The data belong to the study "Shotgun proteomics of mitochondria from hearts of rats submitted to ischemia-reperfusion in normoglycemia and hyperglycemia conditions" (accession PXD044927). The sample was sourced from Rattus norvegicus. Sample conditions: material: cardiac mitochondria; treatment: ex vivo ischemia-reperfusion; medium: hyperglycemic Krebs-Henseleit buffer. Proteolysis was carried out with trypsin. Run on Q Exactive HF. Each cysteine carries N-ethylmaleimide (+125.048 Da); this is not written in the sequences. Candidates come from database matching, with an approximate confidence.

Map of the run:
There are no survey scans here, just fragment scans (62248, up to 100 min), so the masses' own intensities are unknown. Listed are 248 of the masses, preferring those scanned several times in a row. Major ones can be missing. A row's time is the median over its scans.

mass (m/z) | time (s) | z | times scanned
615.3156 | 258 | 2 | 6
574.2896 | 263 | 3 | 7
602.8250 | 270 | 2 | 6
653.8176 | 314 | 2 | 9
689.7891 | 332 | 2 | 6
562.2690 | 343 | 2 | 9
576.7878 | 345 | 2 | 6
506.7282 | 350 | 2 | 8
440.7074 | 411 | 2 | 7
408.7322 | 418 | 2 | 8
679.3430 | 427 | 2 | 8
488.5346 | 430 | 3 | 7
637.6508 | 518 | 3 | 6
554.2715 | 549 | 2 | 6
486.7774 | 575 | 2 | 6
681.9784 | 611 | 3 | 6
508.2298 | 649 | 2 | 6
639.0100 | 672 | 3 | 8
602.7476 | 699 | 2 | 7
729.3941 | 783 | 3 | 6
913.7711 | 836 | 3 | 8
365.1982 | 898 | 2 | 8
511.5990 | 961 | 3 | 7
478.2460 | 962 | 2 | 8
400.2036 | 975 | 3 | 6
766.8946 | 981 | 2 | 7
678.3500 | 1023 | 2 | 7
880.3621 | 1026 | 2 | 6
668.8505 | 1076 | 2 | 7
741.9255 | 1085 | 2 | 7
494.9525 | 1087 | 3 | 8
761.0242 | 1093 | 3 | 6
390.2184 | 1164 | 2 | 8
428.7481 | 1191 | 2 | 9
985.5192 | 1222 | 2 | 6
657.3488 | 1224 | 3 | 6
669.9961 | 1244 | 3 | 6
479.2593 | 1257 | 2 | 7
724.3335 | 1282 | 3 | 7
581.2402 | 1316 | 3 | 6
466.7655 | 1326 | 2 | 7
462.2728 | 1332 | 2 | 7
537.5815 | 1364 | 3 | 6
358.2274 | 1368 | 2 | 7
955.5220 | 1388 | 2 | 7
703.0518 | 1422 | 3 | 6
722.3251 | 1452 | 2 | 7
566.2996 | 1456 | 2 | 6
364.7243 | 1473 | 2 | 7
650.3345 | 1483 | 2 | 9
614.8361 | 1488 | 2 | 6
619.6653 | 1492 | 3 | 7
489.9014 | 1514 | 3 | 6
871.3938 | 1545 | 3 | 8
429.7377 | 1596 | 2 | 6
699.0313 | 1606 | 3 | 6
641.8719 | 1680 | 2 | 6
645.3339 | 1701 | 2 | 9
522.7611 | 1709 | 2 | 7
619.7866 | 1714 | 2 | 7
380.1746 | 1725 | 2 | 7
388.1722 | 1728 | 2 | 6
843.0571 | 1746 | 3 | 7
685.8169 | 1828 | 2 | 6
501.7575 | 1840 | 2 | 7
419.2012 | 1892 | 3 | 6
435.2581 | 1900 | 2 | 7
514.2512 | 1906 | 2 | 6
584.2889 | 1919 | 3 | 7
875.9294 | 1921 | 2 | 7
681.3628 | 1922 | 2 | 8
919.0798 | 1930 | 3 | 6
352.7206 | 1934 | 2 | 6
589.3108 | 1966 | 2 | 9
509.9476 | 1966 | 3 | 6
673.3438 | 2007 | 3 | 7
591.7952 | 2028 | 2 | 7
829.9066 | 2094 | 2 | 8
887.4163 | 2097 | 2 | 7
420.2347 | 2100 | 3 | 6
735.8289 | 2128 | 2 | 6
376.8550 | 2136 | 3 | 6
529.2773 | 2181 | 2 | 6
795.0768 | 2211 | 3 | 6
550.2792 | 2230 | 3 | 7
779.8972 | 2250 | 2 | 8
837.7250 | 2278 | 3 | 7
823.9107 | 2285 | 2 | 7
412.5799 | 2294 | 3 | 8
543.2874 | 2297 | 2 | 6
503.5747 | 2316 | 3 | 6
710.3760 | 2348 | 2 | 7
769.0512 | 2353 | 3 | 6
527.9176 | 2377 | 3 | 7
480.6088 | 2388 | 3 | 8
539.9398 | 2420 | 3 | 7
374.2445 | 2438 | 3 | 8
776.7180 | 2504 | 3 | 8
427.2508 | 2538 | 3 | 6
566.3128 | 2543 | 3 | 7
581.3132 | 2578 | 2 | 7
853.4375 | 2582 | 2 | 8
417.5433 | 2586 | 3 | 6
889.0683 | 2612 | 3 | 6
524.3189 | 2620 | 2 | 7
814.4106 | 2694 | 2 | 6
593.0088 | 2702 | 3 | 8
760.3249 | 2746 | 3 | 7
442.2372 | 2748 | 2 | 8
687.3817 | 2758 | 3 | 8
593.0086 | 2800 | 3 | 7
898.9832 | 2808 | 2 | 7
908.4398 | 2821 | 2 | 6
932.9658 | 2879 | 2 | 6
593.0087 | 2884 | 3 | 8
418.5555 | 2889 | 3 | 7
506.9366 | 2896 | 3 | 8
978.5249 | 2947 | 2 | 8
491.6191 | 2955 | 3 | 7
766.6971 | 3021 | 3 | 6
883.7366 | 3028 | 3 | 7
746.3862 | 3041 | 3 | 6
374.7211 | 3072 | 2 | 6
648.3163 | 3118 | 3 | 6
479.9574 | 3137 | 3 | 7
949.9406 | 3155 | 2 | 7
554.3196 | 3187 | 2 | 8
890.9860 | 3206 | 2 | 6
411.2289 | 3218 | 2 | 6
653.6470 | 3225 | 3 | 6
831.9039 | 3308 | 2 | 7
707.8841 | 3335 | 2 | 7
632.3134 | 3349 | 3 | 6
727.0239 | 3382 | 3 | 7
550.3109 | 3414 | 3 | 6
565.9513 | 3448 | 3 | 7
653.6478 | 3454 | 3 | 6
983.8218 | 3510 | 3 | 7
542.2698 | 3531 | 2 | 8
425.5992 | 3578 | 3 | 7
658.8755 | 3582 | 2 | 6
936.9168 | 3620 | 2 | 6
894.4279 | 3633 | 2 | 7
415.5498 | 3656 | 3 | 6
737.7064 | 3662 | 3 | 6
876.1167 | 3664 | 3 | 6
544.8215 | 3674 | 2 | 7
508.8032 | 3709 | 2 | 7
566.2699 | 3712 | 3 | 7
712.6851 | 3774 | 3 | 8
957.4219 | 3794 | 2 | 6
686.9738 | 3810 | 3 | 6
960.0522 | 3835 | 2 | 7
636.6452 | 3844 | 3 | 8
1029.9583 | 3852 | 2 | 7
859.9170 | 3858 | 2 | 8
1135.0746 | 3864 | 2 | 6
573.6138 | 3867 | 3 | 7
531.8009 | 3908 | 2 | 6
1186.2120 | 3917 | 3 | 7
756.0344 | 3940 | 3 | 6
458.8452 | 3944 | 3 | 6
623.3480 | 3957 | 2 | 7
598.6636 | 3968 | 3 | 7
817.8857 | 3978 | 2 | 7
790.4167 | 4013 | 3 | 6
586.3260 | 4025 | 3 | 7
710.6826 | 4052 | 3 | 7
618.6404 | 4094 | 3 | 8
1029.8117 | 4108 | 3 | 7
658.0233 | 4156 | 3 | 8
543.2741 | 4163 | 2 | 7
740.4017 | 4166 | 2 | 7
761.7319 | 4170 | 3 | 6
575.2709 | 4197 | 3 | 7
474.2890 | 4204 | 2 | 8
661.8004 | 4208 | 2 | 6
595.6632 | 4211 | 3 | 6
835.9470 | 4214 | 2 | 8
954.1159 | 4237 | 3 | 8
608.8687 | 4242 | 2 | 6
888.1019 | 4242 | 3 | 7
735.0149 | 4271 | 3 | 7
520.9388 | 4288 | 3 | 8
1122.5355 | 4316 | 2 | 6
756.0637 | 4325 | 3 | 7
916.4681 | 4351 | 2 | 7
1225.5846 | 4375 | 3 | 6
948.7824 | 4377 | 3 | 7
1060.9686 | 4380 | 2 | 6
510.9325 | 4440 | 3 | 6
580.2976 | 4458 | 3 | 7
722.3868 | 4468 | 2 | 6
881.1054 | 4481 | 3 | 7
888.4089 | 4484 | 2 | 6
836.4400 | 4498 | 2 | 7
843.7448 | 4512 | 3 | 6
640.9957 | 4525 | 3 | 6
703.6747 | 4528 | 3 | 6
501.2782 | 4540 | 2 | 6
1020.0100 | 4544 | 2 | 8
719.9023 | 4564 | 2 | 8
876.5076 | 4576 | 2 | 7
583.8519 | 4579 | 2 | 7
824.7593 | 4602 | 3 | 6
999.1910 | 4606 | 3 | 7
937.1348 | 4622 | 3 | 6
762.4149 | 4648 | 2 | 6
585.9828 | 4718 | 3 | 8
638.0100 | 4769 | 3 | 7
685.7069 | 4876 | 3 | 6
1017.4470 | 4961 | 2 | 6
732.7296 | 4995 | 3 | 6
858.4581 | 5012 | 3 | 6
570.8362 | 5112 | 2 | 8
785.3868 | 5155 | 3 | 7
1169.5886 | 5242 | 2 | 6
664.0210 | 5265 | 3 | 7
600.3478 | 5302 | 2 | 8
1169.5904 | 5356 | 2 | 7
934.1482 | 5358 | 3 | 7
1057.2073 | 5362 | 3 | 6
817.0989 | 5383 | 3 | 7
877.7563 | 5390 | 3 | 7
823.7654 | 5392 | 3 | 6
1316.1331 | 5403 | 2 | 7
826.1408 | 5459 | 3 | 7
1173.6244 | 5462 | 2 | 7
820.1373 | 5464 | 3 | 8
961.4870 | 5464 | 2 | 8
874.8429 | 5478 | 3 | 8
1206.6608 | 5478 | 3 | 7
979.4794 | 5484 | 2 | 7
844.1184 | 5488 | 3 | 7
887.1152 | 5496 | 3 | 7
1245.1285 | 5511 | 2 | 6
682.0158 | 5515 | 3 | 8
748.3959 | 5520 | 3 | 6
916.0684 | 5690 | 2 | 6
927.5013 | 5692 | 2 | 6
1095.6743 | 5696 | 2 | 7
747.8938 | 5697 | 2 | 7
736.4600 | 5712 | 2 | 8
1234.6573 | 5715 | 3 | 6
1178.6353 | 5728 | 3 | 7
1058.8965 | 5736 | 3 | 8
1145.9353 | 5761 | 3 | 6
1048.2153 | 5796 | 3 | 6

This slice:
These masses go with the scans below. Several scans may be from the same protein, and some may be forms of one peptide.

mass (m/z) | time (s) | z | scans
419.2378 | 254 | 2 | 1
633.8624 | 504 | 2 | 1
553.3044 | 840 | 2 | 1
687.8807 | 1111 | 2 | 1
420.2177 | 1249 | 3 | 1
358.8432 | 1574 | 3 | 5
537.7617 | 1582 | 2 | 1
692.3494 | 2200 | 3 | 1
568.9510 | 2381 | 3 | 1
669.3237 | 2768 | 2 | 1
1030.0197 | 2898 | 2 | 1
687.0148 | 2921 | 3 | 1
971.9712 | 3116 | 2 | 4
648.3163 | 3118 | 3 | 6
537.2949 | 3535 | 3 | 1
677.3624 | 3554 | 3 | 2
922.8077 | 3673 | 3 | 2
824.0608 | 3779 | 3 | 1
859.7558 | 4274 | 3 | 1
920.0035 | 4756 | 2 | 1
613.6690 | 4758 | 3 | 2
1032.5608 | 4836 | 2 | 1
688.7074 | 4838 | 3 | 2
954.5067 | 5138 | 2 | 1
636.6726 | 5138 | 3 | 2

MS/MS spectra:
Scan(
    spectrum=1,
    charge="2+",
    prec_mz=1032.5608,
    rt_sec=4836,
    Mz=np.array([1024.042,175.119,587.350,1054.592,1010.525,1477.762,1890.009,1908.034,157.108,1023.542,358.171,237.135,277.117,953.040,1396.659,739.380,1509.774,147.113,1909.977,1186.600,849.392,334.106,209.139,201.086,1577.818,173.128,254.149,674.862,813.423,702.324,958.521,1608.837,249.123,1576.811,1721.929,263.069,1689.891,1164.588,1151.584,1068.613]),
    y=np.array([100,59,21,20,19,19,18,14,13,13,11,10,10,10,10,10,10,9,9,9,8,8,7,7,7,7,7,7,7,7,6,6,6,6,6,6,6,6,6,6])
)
Peak annotations: y1+ 175.119 | y5+ 587.350 | y10+ 1054.592 | y13+ 1509.774 | y14+ 1608.837 | y15+ 1721.929 | y16+ 1908.034 | b7+ 1010.525 | b9+ 1164.588 | b11++ 674.862 | b12+ 1477.762 | b12++ 739.380 | b13+ 1576.811 | b14+ 1689.891 | b16+ 1890.009 | y1-H2O+ 157.108 | y3-NH3+ 358.171 | y11-NH3+ 1151.584 | p-H2O++ 1023.542 | p-NH3++ 1024.042 | internal AE 201.086 | b13+ isotope 1577.818
Proposed peptide: RWLVLCNPGLAEVIAER (confidence 99%)
Protein: Glycogen phosphorylase, muscle form (Pygm, P09812)

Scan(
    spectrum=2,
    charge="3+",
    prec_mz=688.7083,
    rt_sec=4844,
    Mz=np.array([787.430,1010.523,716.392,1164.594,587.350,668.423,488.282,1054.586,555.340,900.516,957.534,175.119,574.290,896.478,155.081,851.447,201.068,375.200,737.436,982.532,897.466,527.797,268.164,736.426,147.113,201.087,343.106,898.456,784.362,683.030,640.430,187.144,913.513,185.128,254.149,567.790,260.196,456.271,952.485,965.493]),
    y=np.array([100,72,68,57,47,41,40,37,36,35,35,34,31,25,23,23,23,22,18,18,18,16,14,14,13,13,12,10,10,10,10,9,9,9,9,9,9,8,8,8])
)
Same neutral mass as scan 1, in a different charge state and at about the same time. Recurring here: scan 1's b7+, b9+, y1+, y5+ and y10+.
Peak annotations: y1+ 175.119 | y3+ 375.200 | y4+ 488.282 | y5+ 587.350 | y6+ 716.392 | y7+ 787.430 | y8+ 900.516 | y9+ 957.534 | y10+ 1054.586 | y10++ 527.797 | b3+ 456.271 | b4+ 555.340 | b5+ 668.423 | b6+ 896.478 | b7+ 1010.523 | b9+ 1164.594 | b9-NH3++ 574.290 | a5+ 640.430 | a7+ 982.532 | p-NH3+++ 683.030 | internal PG 155.081 | internal LA 185.128 | internal AE 201.087 | internal PGL 268.164 | internal CN 343.106
Proposed peptide: RWLVLCNPGLAEVIAER (confidence 99%)
Protein: Glycogen phosphorylase, muscle form (Pygm, P09812)

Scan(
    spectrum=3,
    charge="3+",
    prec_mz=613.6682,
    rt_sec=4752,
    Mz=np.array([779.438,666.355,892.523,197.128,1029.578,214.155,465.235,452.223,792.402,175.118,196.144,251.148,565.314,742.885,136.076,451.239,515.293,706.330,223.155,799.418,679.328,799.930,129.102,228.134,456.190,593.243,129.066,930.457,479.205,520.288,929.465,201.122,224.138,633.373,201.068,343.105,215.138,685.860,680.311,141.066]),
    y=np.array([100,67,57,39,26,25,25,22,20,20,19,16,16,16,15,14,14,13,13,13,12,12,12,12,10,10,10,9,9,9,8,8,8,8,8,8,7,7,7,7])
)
Peak annotations: y1+ 175.118 | y3+ 452.223 | y5+ 666.355 | y6+ 779.438 | y7+ 892.523 | y8+ 1029.578 | y8++ 515.293 | y10++ 685.860 | y11++ 742.885 | b2-H2O+ 224.138 | b5-NH3+ 680.311 | b6-H2O+ 792.402 | b7-H2O+ 929.465 | b7-H2O++ 465.235 | a2+ 214.155 | internal IT-H2O 197.128 | internal IT 215.138 | internal LH-CO 223.155 | internal LN 228.134 | internal LH 251.148 | internal NC 343.105 | internal LNC 456.190 | internal CLH 479.205 | internal NCLH 593.243 | Y immonium 136.076
Proposed peptide: QLLNCLHIITLYNR (confidence 99%)
Protein: Glycogen phosphorylase, muscle form (Pygm, P09812) (or a close relative)

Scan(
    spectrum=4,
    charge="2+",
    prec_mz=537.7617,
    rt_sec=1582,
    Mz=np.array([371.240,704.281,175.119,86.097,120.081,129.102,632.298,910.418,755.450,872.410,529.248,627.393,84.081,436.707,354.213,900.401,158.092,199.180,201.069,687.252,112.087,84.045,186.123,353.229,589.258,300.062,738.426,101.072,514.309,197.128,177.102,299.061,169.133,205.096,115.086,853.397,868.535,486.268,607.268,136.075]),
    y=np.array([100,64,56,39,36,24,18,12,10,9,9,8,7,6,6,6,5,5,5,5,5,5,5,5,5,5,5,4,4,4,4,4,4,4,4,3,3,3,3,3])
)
Peak annotations: y1+ 175.119 | y3+ 371.240 | y4+ 486.268 | b2+ 205.096 | b4+ 589.258 | b5+ 704.281 | b7+ 900.401 | y1-NH3+ 158.092 | y3-H2O+ 353.229 | y3-NH3+ 354.213 | y6-NH3+ 853.397 | y7-NH3+ 910.418 | b5-NH3+ 687.252 | a2+ 177.102 | a7+ 872.410 | p-NH3++ 529.248 | internal PV-CO 169.133 | internal PV 197.128 | R-NH3 immonium 112.087 | F immonium 120.081
Proposed peptide: FGCRDPVR (confidence 99%)
Protein: Glycogen phosphorylase, muscle form (Pygm, P09812) (or a close relative)

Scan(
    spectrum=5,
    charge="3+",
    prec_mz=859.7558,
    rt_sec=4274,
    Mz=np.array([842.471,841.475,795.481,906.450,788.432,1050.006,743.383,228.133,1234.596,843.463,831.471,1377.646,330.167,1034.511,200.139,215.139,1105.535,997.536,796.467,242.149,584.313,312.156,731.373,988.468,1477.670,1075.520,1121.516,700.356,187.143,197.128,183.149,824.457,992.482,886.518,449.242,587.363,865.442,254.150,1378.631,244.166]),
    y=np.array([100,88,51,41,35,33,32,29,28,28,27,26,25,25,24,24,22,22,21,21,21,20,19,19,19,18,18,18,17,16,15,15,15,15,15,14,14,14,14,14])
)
Peak annotations: y5+ 743.383 | y6+ 906.450 | y7+ 1034.511 | y8+ 1105.535 | y9+ 1234.596 | y17++ 1050.006 | b2+ 215.139 | b3+ 330.167 | y16-H2O++ 992.482 | b2-H2O+ 197.128 | b3-H2O+ 312.156 | a2+ 187.143
Proposed peptide: LTDFPPIKDQADEAQYCQLVR as its M+2 isotope (confidence 90%)
Protein: Branched-chain alpha-ketoacid dehydrogenase kinase (Bckdk, Q00972)

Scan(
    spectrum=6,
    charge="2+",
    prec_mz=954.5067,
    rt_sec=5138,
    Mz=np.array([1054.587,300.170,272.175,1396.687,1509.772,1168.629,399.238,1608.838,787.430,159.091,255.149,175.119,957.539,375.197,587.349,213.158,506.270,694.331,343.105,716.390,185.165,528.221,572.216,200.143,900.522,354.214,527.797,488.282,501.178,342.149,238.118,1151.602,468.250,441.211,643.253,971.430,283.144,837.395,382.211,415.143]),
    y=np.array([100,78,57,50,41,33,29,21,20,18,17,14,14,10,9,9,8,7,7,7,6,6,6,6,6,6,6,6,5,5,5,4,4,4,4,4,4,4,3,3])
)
Compared with scan 2, this peptide measures about 156.10 Da lighter. Recurring here: scan 2's y3+, y4+, y5+, y6+, y7+, y9+, y10+ and y10++. Moved by the same mass: scan 2's b3+ to 300.170 (b2+ here), b4+ to 399.238 (b3+ here).
Peak annotations: y1+ 175.119 | y3+ 375.197 | y4+ 488.282 | y5+ 587.349 | y6+ 716.390 | y7+ 787.430 | y9+ 957.539 | y10+ 1054.587 | y10++ 527.797 | y11+ 1168.629 | y12+ 1396.687 | y13+ 1509.772 | y14+ 1608.838 | b2+ 300.170 | b3+ 399.238 | y11-NH3+ 1151.602 | b6-NH3+ 837.395 | a2+ 272.175 | internal LV-CO 185.165 | internal LV 213.158 | internal LC 342.149 | internal CN 343.105 | internal NPGL 382.211 | W immonium 159.091
Proposed peptide: WLVLCNPGLAEVIAER (confidence 99%)
Protein: Glycogen phosphorylase, muscle form (Pygm, P09812)

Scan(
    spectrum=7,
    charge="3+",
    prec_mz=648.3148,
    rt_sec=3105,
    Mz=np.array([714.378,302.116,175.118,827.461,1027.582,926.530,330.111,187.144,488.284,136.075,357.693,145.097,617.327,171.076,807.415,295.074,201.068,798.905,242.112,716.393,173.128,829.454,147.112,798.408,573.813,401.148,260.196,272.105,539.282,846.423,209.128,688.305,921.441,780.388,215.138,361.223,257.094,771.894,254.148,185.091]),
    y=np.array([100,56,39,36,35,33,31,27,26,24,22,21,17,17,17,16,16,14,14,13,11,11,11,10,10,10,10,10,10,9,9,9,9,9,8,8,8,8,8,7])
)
Peak annotations: y1+ 175.118 | y3++ 209.128 | y4+ 488.284 | y5+ 617.327 | y6+ 714.378 | y6++ 357.693 | y7+ 827.461 | y8+ 926.530 | y9+ 1027.582 | y13++ 771.894 | y14++ 807.415 | y15++ 921.441 | b2+ 330.111 | b3+ 401.148 | y10-H2O++ 573.813 | y14-H2O++ 798.408 | y14-NH3++ 798.905 | a2+ 302.116 | Y immonium 136.075
Proposed peptide: TCAYTNHTVLPEALER (confidence 99%)
Protein: Glycogen phosphorylase, muscle form (Pygm, P09812) (or a close relative)

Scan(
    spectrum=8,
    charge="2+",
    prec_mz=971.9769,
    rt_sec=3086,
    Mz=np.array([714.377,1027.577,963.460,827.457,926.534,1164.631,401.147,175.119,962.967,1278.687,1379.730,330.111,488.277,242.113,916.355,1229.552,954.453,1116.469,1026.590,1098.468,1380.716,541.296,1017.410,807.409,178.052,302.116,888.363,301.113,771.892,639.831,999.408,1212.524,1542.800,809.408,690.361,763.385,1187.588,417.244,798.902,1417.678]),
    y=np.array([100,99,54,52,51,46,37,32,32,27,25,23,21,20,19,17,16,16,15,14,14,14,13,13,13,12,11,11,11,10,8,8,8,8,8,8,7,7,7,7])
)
The same neutral mass as scan 7, at another charge and at about the same time. Recurring here: scan 7's y1+, y4+, y6+, y7+, y8+, y9+, y13++ and y14++.
Peak annotations: y1+ 175.119 | y3+ 417.244 | y4+ 488.277 | y6+ 714.377 | y7+ 827.457 | y8+ 926.534 | y9+ 1027.577 | y10+ 1164.631 | y11+ 1278.687 | y11++ 639.831 | y12+ 1379.730 | y12++ 690.361 | y13+ 1542.800 | y13++ 771.892 | y14++ 807.409 | b2+ 330.111 | b3+ 401.147 | b7+ 916.355 | b8+ 1017.410 | b9+ 1116.469 | b10+ 1229.552 | y13-NH3++ 763.385 | y14-NH3++ 798.902 | b8-H2O+ 999.408 | b9-H2O+ 1098.468 | b10-NH3+ 1212.524 | a2+ 302.116 | a7+ 888.363 | p-H2O++ 962.967 | p-NH3++ 963.460
Proposed peptide: TCAYTNHTVLPEALER (confidence 90%)
Protein: Glycogen phosphorylase, muscle form (Pygm, P09812) (or a close relative)

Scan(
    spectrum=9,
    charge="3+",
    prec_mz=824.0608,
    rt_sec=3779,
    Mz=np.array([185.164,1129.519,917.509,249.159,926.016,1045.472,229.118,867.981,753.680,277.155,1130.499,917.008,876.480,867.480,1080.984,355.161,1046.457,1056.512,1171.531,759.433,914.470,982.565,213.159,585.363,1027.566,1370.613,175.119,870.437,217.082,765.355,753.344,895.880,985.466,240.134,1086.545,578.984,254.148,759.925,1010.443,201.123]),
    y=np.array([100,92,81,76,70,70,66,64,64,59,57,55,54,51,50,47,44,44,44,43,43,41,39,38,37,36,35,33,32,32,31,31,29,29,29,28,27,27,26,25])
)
Peak annotations: y8+ 765.355 | y18++ 895.880 | y21++ 1045.472 | y22++ 1080.984 | y23++ 1129.519 | y23+++ 753.344 | b2+ 213.159 | a2+ 185.164 | internal PAA 240.134 | internal PAAD 355.161 | y23+++ isotope 753.680
Proposed peptide: VIPAADLSEQISTAGTEASGTGNMK and a sodium ion in place of a proton (+21.982 Da), position not fixed by the fragments (confidence 40%)
Protein: Glycogen phosphorylase, muscle form (Pygm, P09812), if the peptide is right

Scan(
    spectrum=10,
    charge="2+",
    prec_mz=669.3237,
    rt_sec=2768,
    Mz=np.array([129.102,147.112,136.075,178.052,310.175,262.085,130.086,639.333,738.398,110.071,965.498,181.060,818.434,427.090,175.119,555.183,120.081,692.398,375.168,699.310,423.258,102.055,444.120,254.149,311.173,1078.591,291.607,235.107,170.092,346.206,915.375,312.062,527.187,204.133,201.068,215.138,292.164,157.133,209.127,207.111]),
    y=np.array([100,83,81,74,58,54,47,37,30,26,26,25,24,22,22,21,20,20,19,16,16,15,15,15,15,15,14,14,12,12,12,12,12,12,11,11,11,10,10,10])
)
Peak annotations: y1+ 147.112 | y2+ 310.175 | y3+ 423.258 | y5+ 639.333 | y6+ 738.398 | b5+ 699.310 | b7+ 915.375 | y1-H2O+ 129.102 | y1-NH3+ 130.086 | y2-H2O+ 292.164 | a1+ 201.068 | E immonium 102.055 | Y immonium 136.075
Proposed peptide: CQDKVSELYK (confidence 99%)
Protein: Glycogen phosphorylase, muscle form (Pygm, P09812)

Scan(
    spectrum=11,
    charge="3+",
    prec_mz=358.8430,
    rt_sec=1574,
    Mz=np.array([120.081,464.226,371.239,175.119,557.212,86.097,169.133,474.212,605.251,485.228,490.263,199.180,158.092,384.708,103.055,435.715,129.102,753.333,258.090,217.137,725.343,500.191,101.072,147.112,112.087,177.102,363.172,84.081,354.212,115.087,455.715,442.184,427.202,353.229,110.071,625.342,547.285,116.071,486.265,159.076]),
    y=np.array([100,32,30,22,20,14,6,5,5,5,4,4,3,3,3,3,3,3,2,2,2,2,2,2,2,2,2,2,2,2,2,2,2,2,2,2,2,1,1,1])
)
Same neutral mass as scan 4, in a different charge state and at about the same time. The peaks in common include scan 4's y1+, y3+ and y4+.
Peak annotations: y1+ 175.119 | y3+ 371.239 | y4+ 486.265 | y6++ 435.715 | y7++ 464.226 | y1-NH3+ 158.092 | y3-H2O+ 353.229 | y3-NH3+ 354.212 | y5-NH3+ 625.342 | y6-NH3++ 427.202 | y7-NH3++ 455.715 | a2+ 177.102 | internal GCR 442.184 | internal CRD 500.191 | internal GCRD 557.212 | R-NH3 immonium 112.087 | F immonium 120.081
Proposed peptide: FGCRDPVR (confidence 99%)
Protein: Glycogen phosphorylase, muscle form (Pygm, P09812) (or a close relative)

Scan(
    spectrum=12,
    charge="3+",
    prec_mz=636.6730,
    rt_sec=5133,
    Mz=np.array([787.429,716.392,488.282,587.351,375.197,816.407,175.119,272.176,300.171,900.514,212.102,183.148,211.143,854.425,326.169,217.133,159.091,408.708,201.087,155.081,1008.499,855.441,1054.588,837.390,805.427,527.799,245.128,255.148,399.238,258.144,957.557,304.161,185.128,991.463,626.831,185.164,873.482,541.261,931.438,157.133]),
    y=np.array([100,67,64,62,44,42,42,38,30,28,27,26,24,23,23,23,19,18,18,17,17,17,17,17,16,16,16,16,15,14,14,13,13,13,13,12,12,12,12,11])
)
Same neutral mass as scan 6, at another charge and at about the same time. Recurring here: that scan's y1+, y3+, y4+, y5+, y6+, y7+, y10+ and y10++.
Peak annotations: y1+ 175.119 | y2+ 304.161 | y3+ 375.197 | y4+ 488.282 | y5+ 587.351 | y6+ 716.392 | y7+ 787.429 | y8+ 900.514 | y10+ 1054.588 | y10++ 527.799 | b2+ 300.171 | b3+ 399.238 | b6+ 854.425 | b8+ 1008.499 | b6-NH3+ 837.390 | b8-NH3+ 991.463 | a2+ 272.176 | internal PG 155.081 | internal LA-CO 157.133 | internal LA 185.128 | internal AE 201.087 | internal NP 212.102 | W immonium 159.091
Proposed peptide: WLVLCNPGLAEVIAER (confidence 99%)
Protein: Glycogen phosphorylase, muscle form (Pygm, P09812)

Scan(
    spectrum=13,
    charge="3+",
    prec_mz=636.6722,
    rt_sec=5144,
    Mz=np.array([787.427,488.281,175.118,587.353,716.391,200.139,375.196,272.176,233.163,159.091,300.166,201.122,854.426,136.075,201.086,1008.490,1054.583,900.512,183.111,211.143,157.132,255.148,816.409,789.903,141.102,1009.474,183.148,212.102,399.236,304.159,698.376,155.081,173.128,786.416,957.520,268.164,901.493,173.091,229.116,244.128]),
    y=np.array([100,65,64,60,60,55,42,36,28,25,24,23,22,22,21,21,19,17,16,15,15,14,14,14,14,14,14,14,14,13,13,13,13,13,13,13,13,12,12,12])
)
The same precursor as scan 12 and at about the same time. The peaks in common include scan 12's y2+, y3+, y4+, y5+, y6+, y7+, y8+ and y10+.
Peak annotations: y1+ 175.118 | y2+ 304.159 | y3+ 375.196 | y4+ 488.281 | y5+ 587.353 | y6+ 716.391 | y7+ 787.427 | y8+ 900.512 | y9+ 957.520 | y10+ 1054.583 | b2+ 300.166 | b3+ 399.236 | b6+ 854.426 | b8+ 1008.490 | y6-H2O+ 698.376 | a2+ 272.176 | internal PG 155.081 | internal AE-CO 173.091 | internal AE 201.086 | internal EV-CO 201.122 | internal NP 212.102 | internal EV 229.116 | internal PGL 268.164 | W immonium 159.091
Proposed peptide: WLVLCNPGLAEVIAER (confidence 99%)
Protein: Glycogen phosphorylase, muscle form (Pygm, P09812)

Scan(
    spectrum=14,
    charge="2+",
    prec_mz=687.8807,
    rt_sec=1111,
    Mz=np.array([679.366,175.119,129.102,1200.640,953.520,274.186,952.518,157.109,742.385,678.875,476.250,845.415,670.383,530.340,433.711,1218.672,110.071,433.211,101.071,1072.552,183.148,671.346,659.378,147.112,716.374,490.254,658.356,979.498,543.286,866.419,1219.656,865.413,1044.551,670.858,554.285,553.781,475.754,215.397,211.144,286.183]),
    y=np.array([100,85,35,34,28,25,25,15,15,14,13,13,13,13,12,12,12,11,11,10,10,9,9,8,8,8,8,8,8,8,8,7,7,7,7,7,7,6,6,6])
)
Peak annotations: y1+ 175.119 | y5+ 530.340 | y6+ 659.378 | b6+ 716.374 | b7+ 845.415 | b10+ 1072.552 | b11+ 1200.640 | y1-H2O+ 157.109 | y2-NH3+ 286.183 | a10+ 1044.551 | p-H2O++ 678.875 | p-NH3++ 679.366
Proposed peptide: RMSLVEEGAVKR (confidence 90%)
Protein: Glycogen phosphorylase, muscle form (Pygm, P09812)

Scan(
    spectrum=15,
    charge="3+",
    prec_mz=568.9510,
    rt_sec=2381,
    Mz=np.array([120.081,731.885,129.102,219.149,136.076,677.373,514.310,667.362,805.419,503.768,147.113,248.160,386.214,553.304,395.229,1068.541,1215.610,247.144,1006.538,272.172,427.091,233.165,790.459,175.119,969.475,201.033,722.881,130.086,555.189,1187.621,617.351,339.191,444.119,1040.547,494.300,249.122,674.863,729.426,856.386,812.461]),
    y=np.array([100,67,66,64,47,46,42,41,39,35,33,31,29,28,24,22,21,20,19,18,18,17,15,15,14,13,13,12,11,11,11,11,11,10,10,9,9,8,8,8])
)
Relative to scan 10, this peptide measures about 367.20 Da heavier. Moved by the same mass: that scan's y1+ to 514.310 (y4+ here), y2+ to 677.373 (y5+ here), y3+ to 790.459 (y6+ here), y5+ to 1006.538 (y8+ here).
Peak annotations: y1+ 175.119 | y2+ 272.172 | y3+ 386.214 | y4+ 514.310 | y5+ 677.373 | y5++ 339.191 | y6+ 790.459 | y8+ 1006.538 | y8++ 503.768 | y9++ 553.304 | y10++ 617.351 | y11++ 674.863 | Y immonium 136.076
Proposed peptide: CQDKVSELYKNPR (confidence 99%)
Protein: Glycogen phosphorylase, muscle form (Pygm, P09812)

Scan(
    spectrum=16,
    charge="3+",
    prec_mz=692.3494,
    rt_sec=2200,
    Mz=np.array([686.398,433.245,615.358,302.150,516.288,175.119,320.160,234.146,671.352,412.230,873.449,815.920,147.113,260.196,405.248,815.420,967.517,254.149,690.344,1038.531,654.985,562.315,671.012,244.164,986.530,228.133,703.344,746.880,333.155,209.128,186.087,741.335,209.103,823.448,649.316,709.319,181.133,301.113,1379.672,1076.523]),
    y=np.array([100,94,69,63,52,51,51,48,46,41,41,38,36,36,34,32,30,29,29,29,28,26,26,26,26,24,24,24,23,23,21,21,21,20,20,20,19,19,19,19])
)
Peak annotations: y1+ 175.119 | y5+ 516.288 | y6+ 615.358 | y7+ 686.398 | y8+ 823.448 | y8++ 412.230 | y10+ 967.517 | y11+ 1038.531 | y13+ 1379.672 | y13++ 690.344 | y14++ 746.880 | y15++ 815.420 | b2+ 228.133 | p-CH4SO+++ 671.012 | p-CH4SO+++ isotope 671.352 | y15++ isotope 815.920
Proposed peptide: INM(+15.99)AHLCIAGSHAVNGVAR (confidence 99%)
Protein: Glycogen phosphorylase, muscle form (Pygm, P09812)

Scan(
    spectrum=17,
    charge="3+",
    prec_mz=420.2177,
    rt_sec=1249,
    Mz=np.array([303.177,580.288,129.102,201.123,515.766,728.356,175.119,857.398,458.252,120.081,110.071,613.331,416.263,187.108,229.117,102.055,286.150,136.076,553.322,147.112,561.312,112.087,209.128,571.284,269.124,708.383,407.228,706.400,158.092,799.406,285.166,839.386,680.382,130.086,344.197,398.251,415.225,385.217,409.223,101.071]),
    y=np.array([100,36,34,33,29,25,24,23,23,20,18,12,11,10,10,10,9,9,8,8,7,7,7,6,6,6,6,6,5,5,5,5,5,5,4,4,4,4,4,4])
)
Peak annotations: y1+ 175.119 | y2+ 303.177 | y5++ 344.197 | y7++ 458.252 | y8++ 515.766 | y9++ 580.288 | b2+ 229.117 | b6+ 728.356 | y1-NH3+ 158.092 | y2-H2O+ 285.166 | y2-NH3+ 286.150 | y6-NH3+ 799.406 | y9-H2O++ 571.284 | a2+ 201.123 | internal VER 385.217 | Q immonium 101.071 | E immonium 102.055 | R-NH3 immonium 112.087
Proposed peptide: VEDVERLDQR (confidence 99%)
Protein: Glycogen phosphorylase, muscle form (Pygm, P09812)

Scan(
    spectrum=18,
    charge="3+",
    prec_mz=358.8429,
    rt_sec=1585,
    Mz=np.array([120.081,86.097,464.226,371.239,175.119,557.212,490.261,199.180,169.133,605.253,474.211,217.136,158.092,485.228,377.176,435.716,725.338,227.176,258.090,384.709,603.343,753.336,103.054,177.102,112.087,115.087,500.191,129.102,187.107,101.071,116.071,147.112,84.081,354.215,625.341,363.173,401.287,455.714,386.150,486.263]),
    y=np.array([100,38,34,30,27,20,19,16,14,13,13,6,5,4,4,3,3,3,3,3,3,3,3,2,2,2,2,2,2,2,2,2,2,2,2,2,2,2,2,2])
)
The same precursor as scan 11 and at about the same time. Recurring here: that scan's y1+, y3+, y4+, y6++ and y7++.
Peak annotations: y1+ 175.119 | y3+ 371.239 | y4+ 486.263 | y6++ 435.716 | y7++ 464.226 | y1-NH3+ 158.092 | y3-NH3+ 354.215 | y5-NH3+ 625.341 | y7-NH3++ 455.714 | a2+ 177.102 | internal CRD 500.191 | internal GCRD 557.212 | R-NH3 immonium 112.087 | F immonium 120.081
Proposed peptide: FGCRDPVR (confidence 99%)
Protein: Glycogen phosphorylase, muscle form (Pygm, P09812) (or a close relative)

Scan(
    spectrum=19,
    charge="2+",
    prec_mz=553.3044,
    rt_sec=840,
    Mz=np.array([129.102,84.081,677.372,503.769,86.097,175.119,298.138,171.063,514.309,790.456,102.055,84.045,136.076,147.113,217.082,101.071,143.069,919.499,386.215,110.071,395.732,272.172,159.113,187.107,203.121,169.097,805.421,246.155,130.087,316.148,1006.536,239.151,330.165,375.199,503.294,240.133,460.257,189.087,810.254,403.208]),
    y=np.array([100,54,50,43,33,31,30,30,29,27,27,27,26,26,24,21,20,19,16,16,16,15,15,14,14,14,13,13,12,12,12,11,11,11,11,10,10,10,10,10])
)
Relative to scan 15, this peptide measures about 599.24 Da lighter. Shared peaks include that scan's y1+, y2+, y3+, y4+, y5+, y6+, y8+ and y8++.
Peak annotations: y1+ 175.119 | y2+ 272.172 | y3+ 386.215 | y4+ 514.309 | y5+ 677.372 | y6+ 790.456 | y6++ 395.732 | y7+ 919.499 | y7++ 460.257 | y8+ 1006.536 | y8++ 503.769 | b2+ 187.107 | b3+ 316.148 | b2-H2O+ 169.097 | b3-H2O+ 298.138 | a2+ 159.113 | internal SE-CO 189.087 | internal SE 217.082 | internal SEL 330.165 | E-H2O immonium 84.045 | K-NH3 immonium 84.081 | L/I immonium 86.097 | E immonium 102.055 | Y immonium 136.076
Proposed peptide: VSELYKNPR (confidence 99%)
Protein: Glycogen phosphorylase, muscle form (Pygm, P09812)

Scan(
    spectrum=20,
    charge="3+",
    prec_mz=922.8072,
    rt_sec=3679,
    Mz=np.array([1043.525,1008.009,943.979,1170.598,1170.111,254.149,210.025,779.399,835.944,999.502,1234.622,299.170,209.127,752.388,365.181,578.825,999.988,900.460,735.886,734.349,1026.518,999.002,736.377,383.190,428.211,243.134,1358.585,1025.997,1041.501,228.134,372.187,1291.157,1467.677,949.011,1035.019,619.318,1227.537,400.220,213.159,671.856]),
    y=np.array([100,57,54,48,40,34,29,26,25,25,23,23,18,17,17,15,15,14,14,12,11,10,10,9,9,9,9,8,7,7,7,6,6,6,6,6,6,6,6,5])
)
Peak annotations: none
Proposed peptide: no confident match

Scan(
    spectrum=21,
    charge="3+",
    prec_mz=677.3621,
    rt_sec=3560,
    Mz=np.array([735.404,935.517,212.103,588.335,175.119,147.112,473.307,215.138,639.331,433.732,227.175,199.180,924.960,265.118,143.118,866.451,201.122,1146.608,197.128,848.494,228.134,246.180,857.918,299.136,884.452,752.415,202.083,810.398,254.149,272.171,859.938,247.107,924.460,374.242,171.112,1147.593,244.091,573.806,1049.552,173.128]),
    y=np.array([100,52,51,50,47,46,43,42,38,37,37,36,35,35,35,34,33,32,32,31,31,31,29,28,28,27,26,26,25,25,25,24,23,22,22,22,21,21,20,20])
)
Peak annotations: y1+ 147.112 | y2+ 246.180 | y3+ 374.242 | y4+ 473.307 | y5+ 588.335 | y6+ 735.404 | y7+ 848.494 | y8+ 935.517 | y9+ 1049.552 | y10+ 1146.608 | y10++ 573.806 | b7+ 884.452 | b5-H2O+ 639.331 | b6-H2O+ 752.415 | b7-H2O+ 866.451 | b7-H2O++ 433.732 | a2+ 265.118 | internal SL-CO 173.128 | internal SL 201.122 | internal NS 202.083 | internal NP 212.103 | internal IN 228.134 | internal PNS 299.136
Proposed peptide: EYKVHINPNSLFDVQVK (confidence 99%)
Protein: Glycogen phosphorylase, muscle form (Pygm, P09812)

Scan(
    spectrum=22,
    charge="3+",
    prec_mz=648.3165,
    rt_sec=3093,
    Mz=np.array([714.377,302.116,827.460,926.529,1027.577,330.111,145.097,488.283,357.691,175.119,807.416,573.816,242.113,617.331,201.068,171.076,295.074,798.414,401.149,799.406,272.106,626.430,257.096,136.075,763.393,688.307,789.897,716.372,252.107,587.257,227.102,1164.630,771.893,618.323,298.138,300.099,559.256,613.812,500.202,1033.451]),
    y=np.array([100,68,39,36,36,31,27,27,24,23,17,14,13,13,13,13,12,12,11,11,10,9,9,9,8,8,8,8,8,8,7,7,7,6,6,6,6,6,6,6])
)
Same precursor as scan 7 and at about the same time. Recurring here: that scan's y4+, y6+, y6++, y7+, y8+, y9+, y13++ and y14++.
Peak annotations: y1+ 175.119 | y4+ 488.283 | y6+ 714.377 | y6++ 357.691 | y7+ 827.460 | y8+ 926.529 | y9+ 1027.577 | y10+ 1164.630 | y13++ 771.893 | y14++ 807.416 | b2+ 330.111 | b3+ 401.149 | y10-H2O++ 573.816 | y14-H2O++ 798.414 | b8-H2O++ 500.202 | a2+ 302.116 | internal PE 227.102 | internal NH 252.107 | internal CA-CO 272.106 | internal PEA 298.138 | internal CA 300.099 | Y immonium 136.075
Proposed peptide: TCAYTNHTVLPEALER (confidence 99%)
Protein: Glycogen phosphorylase, muscle form (Pygm, P09812) (or a close relative)

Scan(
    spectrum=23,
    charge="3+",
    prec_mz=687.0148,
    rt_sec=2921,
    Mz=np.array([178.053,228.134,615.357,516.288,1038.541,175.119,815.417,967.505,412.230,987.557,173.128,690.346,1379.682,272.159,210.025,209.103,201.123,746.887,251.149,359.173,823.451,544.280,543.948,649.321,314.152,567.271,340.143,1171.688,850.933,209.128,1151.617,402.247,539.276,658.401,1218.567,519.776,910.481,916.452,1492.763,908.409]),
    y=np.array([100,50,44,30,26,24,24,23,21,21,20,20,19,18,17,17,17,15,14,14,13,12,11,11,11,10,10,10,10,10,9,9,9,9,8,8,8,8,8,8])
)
Compared with scan 16, the neutral mass is about 16.00 Da lighter. The peaks in common include scan 16's y8+, y8++, y10+, y11+, y13+, y13++, y14++ and y15++.
Peak annotations: y1+ 175.119 | y4+ 402.247 | y5+ 516.288 | y6+ 615.357 | y8+ 823.451 | y8++ 412.230 | y9+ 910.481 | y10+ 967.505 | y11+ 1038.541 | y11++ 519.776 | y12+ 1151.617 | y13+ 1379.682 | y13++ 690.346 | y14+ 1492.763 | y14++ 746.887 | y15++ 815.417 | y16++ 850.933 | y17++ 916.452 | y18+++ 649.321 | b2+ 228.134 | b3+ 359.173 | b5+ 567.271 | b7+ 908.409 | b11-H2O+ 1218.567 | a5+ 539.276 | internal AH 209.103 | internal HL 251.149 | internal MAH 340.143
Proposed peptide: INMAHLCIAGSHAVNGVAR (confidence 99%)
Protein: Glycogen phosphorylase, muscle form (Pygm, P09812)

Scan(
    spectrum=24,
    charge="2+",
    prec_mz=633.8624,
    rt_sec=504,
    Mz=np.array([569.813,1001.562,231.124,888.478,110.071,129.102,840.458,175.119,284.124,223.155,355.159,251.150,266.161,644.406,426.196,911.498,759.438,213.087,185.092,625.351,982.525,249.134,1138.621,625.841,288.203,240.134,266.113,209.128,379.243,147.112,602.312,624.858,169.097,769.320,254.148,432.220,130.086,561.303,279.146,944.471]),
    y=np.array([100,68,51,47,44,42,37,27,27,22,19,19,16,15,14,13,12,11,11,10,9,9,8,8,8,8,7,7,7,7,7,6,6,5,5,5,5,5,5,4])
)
Peak annotations: y1+ 175.119 | y5+ 644.406 | y6+ 759.438 | y7+ 888.478 | y8+ 1001.562 | y9+ 1138.621 | y9++ 569.813 | b2+ 266.161 | b3+ 379.243 | y9-NH3++ 561.303 | b2-NH3+ 249.134 | b7-NH3++ 432.220 | p-H2O++ 624.858 | p-NH3++ 625.351 | internal HI-CO 223.155 | internal HI 251.150 | H immonium 110.071
Proposed peptide: KHIEDEKLVR (confidence 99%)
Protein: Branched-chain alpha-ketoacid dehydrogenase kinase (Bckdk, Q00972)

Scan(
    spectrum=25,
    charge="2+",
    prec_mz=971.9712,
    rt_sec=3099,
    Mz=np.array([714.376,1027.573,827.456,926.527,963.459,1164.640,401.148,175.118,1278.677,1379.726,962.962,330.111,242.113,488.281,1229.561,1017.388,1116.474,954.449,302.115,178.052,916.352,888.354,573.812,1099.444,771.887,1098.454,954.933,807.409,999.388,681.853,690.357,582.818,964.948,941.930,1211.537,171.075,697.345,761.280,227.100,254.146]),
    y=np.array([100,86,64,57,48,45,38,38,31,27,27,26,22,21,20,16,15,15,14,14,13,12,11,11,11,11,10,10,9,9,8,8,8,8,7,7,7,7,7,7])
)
The same neutral mass as scan 22, at another charge and at about the same time. Recurring here: scan 22's y4+, y6+, y7+, y8+, y9+, y10+, y13++ and y14++.
Peak annotations: y1+ 175.118 | y4+ 488.281 | y6+ 714.376 | y7+ 827.456 | y8+ 926.527 | y9+ 1027.573 | y10+ 1164.640 | y10++ 582.818 | y11+ 1278.677 | y12+ 1379.726 | y12++ 690.357 | y13++ 771.887 | y14++ 807.409 | b2+ 330.111 | b3+ 401.148 | b7+ 916.352 | b9+ 1116.474 | b10+ 1229.561 | y6-NH3+ 697.345 | y10-H2O++ 573.812 | y12-NH3++ 681.853 | b6-H2O+ 761.280 | b8-H2O+ 999.388 | b9-H2O+ 1098.454 | b9-NH3+ 1099.444 | b10-H2O+ 1211.537 | a2+ 302.115 | p-H2O++ 962.962 | p-NH3++ 963.459 | internal PE 227.100
Proposed peptide: TCAYTNHTVLPEALER (confidence 99%)
Protein: Glycogen phosphorylase, muscle form (Pygm, P09812) (or a close relative)

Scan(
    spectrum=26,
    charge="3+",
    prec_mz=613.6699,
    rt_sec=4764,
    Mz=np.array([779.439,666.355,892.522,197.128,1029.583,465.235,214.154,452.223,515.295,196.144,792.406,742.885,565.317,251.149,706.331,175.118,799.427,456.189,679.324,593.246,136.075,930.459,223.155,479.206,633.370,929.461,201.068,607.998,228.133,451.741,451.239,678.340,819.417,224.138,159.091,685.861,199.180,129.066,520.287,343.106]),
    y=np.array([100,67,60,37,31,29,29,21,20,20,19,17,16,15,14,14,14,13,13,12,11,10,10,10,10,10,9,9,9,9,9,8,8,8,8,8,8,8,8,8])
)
Same precursor as scan 3 and at about the same time. Shared peaks include scan 3's y3+, y5+, y6+, y7+, y8+, y8++, y10++ and y11++.
Peak annotations: y1+ 175.118 | y3+ 452.223 | y5+ 666.355 | y6+ 779.439 | y7+ 892.522 | y8+ 1029.583 | y8++ 515.295 | y10++ 685.861 | y11++ 742.885 | y12++ 799.427 | b2-H2O+ 224.138 | b5-H2O+ 679.324 | b6-H2O+ 792.406 | b7-H2O+ 929.461 | b7-H2O++ 465.235 | a2+ 214.154 | p-NH3+++ 607.998 | internal LH-CO 223.155 | internal LN 228.133 | internal LH 251.149 | internal NC 343.106 | internal LNC 456.189 | internal CLH 479.206 | internal NCLH 593.246 | Y immonium 136.075 | b7-H2O+ isotope 930.459
Proposed peptide: QLLNCLHIITLYNR (confidence 99%)
Protein: Glycogen phosphorylase, muscle form (Pygm, P09812) (or a close relative)

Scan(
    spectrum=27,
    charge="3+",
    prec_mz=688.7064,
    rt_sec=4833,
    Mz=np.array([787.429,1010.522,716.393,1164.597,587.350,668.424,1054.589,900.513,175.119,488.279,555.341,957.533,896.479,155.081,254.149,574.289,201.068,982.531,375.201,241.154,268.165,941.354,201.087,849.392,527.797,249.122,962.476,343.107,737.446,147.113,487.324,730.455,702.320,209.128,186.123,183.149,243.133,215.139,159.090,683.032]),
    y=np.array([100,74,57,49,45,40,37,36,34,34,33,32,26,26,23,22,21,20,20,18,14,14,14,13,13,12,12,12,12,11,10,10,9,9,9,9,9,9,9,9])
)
The same precursor as scan 2 and at about the same time. The peaks in common include scan 2's y4+, y5+, y6+, y7+, y8+, y9+, y10+ and y10++.
Peak annotations: y1+ 175.119 | y3+ 375.201 | y4+ 488.279 | y5+ 587.350 | y6+ 716.393 | y7+ 787.429 | y8+ 900.513 | y9+ 957.533 | y10+ 1054.589 | y10++ 527.797 | b4+ 555.341 | b5+ 668.424 | b6+ 896.479 | b7+ 1010.522 | b9+ 1164.597 | b9-NH3++ 574.289 | a7+ 982.531 | p-NH3+++ 683.032 | internal PG 155.081 | internal AE 201.087 | internal PGL 268.165 | internal CN 343.107 | W immonium 159.090
Proposed peptide: RWLVLCNPGLAEVIAER (confidence 99%)
Protein: Glycogen phosphorylase, muscle form (Pygm, P09812)

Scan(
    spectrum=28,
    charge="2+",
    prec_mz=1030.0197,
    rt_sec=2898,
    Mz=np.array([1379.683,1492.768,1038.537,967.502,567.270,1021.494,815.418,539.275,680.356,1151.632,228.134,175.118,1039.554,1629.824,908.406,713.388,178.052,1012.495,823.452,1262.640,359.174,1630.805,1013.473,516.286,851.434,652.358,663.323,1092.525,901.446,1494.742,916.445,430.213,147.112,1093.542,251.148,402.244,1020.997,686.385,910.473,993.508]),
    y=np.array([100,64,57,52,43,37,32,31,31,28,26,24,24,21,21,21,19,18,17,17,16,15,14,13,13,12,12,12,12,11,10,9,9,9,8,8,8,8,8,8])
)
Same neutral mass as scan 23, in a different charge state and at about the same time. The peaks in common include that scan's y9+, y10+, y11+, y12+, y13+, y14+, y15++ and y17++.
Peak annotations: y1+ 175.118 | y4+ 402.244 | y5+ 516.286 | y7+ 686.385 | y8+ 823.452 | y9+ 910.473 | y10+ 967.502 | y11+ 1038.537 | y12+ 1151.632 | y13+ 1379.683 | y14+ 1492.768 | y15+ 1629.824 | y15++ 815.418 | y17++ 916.445 | b2+ 228.134 | b3+ 359.174 | b4+ 430.213 | b5+ 567.270 | b6+ 680.356 | b7+ 908.406 | b8+ 1021.494 | b9+ 1092.525 | b6-NH3+ 663.323 | a5+ 539.275 | a6+ 652.358 | p-H2O++ 1020.997 | internal HL 251.148
Proposed peptide: INMAHLCIAGSHAVNGVAR (confidence 99%)
Protein: Glycogen phosphorylase, muscle form (Pygm, P09812)

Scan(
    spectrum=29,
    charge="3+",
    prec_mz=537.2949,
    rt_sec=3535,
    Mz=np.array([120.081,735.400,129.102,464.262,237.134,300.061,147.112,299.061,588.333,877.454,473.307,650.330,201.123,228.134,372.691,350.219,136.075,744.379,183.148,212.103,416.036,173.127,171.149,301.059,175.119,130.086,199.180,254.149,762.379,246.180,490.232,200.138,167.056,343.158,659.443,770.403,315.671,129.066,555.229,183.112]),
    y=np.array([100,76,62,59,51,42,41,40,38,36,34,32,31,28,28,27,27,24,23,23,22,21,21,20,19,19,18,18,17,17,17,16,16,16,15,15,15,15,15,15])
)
Against scan 21, this peptide measures about 420.20 Da lighter. Shared peaks include scan 21's y1+, y2+, y4+, y5+ and y6+. Shifted by that mass: scan 21's b7+ to 464.262 (b4+ here).
Peak annotations: y1+ 147.112 | y2+ 246.180 | y4+ 473.307 | y5+ 588.333 | y6+ 735.400 | b2+ 237.134 | b3+ 350.219 | b4+ 464.262 | b7+ 762.379 | y1-H2O+ 129.102 | y1-NH3+ 130.086 | b7-H2O+ 744.379 | b7-H2O++ 372.691 | internal SL-CO 173.127 | internal SL-H2O 183.112 | internal IN-CO 200.138 | internal SL 201.123 | internal NP 212.103 | internal IN 228.134 | internal DVQ 343.158 | F immonium 120.081
Proposed peptide: VHINPNSLFDVQVK (confidence 99%)
Protein: Glycogen phosphorylase, muscle form (Pygm, P09812)

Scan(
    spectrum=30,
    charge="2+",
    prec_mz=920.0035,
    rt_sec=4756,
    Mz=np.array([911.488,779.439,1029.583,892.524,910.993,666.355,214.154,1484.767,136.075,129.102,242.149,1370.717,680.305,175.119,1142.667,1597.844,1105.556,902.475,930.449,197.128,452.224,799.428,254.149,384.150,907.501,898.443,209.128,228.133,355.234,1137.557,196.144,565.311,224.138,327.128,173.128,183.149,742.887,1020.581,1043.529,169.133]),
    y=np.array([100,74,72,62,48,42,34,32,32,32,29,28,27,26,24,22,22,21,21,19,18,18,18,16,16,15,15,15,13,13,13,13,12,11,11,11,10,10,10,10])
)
Same neutral mass as scan 26, at another charge and at about the same time. Recurring here: that scan's y1+, y3+, y5+, y6+, y7+, y8+, y11++ and y12++.
Peak annotations: y1+ 175.119 | y3+ 452.224 | y4+ 565.311 | y5+ 666.355 | y6+ 779.439 | y7+ 892.524 | y8+ 1029.583 | y9+ 1142.667 | y10+ 1370.717 | y11+ 1484.767 | y11++ 742.887 | y12+ 1597.844 | y12++ 799.428 | b2+ 242.149 | b3+ 355.234 | b2-H2O+ 224.138 | b5-NH3+ 680.305 | b7-NH3+ 930.449 | b8-NH3+ 1043.529 | a2+ 214.154 | p-H2O++ 910.993 | p-NH3++ 911.488 | internal LN 228.133 | Y immonium 136.075
Proposed peptide: QLLNCLHIITLYNR (confidence 99%)
Protein: Glycogen phosphorylase, muscle form (Pygm, P09812) (or a close relative)

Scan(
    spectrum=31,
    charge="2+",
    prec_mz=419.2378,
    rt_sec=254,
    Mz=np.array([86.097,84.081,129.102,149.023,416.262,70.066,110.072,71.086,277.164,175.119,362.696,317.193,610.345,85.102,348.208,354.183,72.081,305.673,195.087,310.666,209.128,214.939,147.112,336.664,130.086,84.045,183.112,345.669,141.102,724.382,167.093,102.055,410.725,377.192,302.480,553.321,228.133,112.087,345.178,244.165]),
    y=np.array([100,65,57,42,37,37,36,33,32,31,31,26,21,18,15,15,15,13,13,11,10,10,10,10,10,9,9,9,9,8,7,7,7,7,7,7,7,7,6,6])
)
Peak annotations: y1+ 175.119 | y3+ 317.193 | y4+ 416.262 | y5+ 553.321 | y5++ 277.164 | y6+ 610.345 | y6++ 305.673 | y7+ 724.382 | y7++ 362.696 | b2+ 228.133 | y7-NH3++ 354.183 | p-NH3++ 410.725 | internal GH-CO 167.093 | internal GH 195.087 | V immonium 72.081 | L/I immonium 86.097 | H immonium 110.072 | R-NH3 immonium 112.087
Proposed peptide: INGHVAAR (confidence 99%)
Protein: Branched-chain alpha-ketoacid dehydrogenase kinase (Bckdk, Q00972)

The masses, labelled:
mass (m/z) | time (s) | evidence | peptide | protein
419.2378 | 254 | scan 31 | INGHVAAR | Bckdk
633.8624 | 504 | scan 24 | KHIEDEKLVR | Bckdk
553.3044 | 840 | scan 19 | VSELYKNPR | Pygm
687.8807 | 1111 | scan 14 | RMSLVEEGAVKR | Pygm
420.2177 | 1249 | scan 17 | VEDVERLDQR | Pygm
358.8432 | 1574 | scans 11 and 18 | FGCRDPVR | Pygm (or a close relative)
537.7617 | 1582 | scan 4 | FGCRDPVR | Pygm (or a close relative)
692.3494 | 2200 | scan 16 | INM(+15.99)AHLCIAGSHAVNGVAR | Pygm
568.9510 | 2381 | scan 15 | CQDKVSELYKNPR | Pygm
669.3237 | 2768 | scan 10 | CQDKVSELYK | Pygm
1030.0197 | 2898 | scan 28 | INMAHLCIAGSHAVNGVAR | Pygm
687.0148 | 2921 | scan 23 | INMAHLCIAGSHAVNGVAR | Pygm
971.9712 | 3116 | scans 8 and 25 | TCAYTNHTVLPEALER | Pygm (or a close relative)
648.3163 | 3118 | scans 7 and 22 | TCAYTNHTVLPEALER | Pygm (or a close relative)
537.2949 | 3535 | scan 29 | VHINPNSLFDVQVK | Pygm
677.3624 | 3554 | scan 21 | EYKVHINPNSLFDVQVK | Pygm
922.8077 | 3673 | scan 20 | unknown | -
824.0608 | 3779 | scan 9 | VIPAADLSEQISTAGTEASGTGNMK and a sodium ion in place of a proton (+21.982 Da), position not fixed by the fragments (only a guess) | Pygm, if the peptide is right
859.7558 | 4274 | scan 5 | LTDFPPIKDQADEAQYCQLVR as its M+2 isotope | Bckdk
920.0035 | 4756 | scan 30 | QLLNCLHIITLYNR | Pygm (or a close relative)
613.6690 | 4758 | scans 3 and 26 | QLLNCLHIITLYNR | Pygm (or a close relative)
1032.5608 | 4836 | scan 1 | RWLVLCNPGLAEVIAER | Pygm
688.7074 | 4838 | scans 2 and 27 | RWLVLCNPGLAEVIAER | Pygm
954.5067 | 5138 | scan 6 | WLVLCNPGLAEVIAER | Pygm
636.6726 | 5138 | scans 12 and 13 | WLVLCNPGLAEVIAER | Pygm

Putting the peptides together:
- Scans 1, 2, 3, 4, 6, 7, 8, 10, 11, 12, 13, 14, 15, 16, 17, 18, 19, 21, 22, 23, 25, 26, 27, 28, 29 and 30: 13 peptides of Glycogen phosphorylase, muscle form (Pygm, P09812). These scans cover residues 317-324, 372-387, 428-458, 491-507, 553-569, 577-590, 716-725 and 784-796 of its 842 residues. 3 of the peptides could also come from a close relative. Scan 9 may belong here too.
- Scans 5, 24 and 31: 3 peptides of Branched-chain alpha-ketoacid dehydrogenase kinase (Bckdk, Q00972). These scans cover residues 136-156, 178-187 and 254-261 of its 412 residues.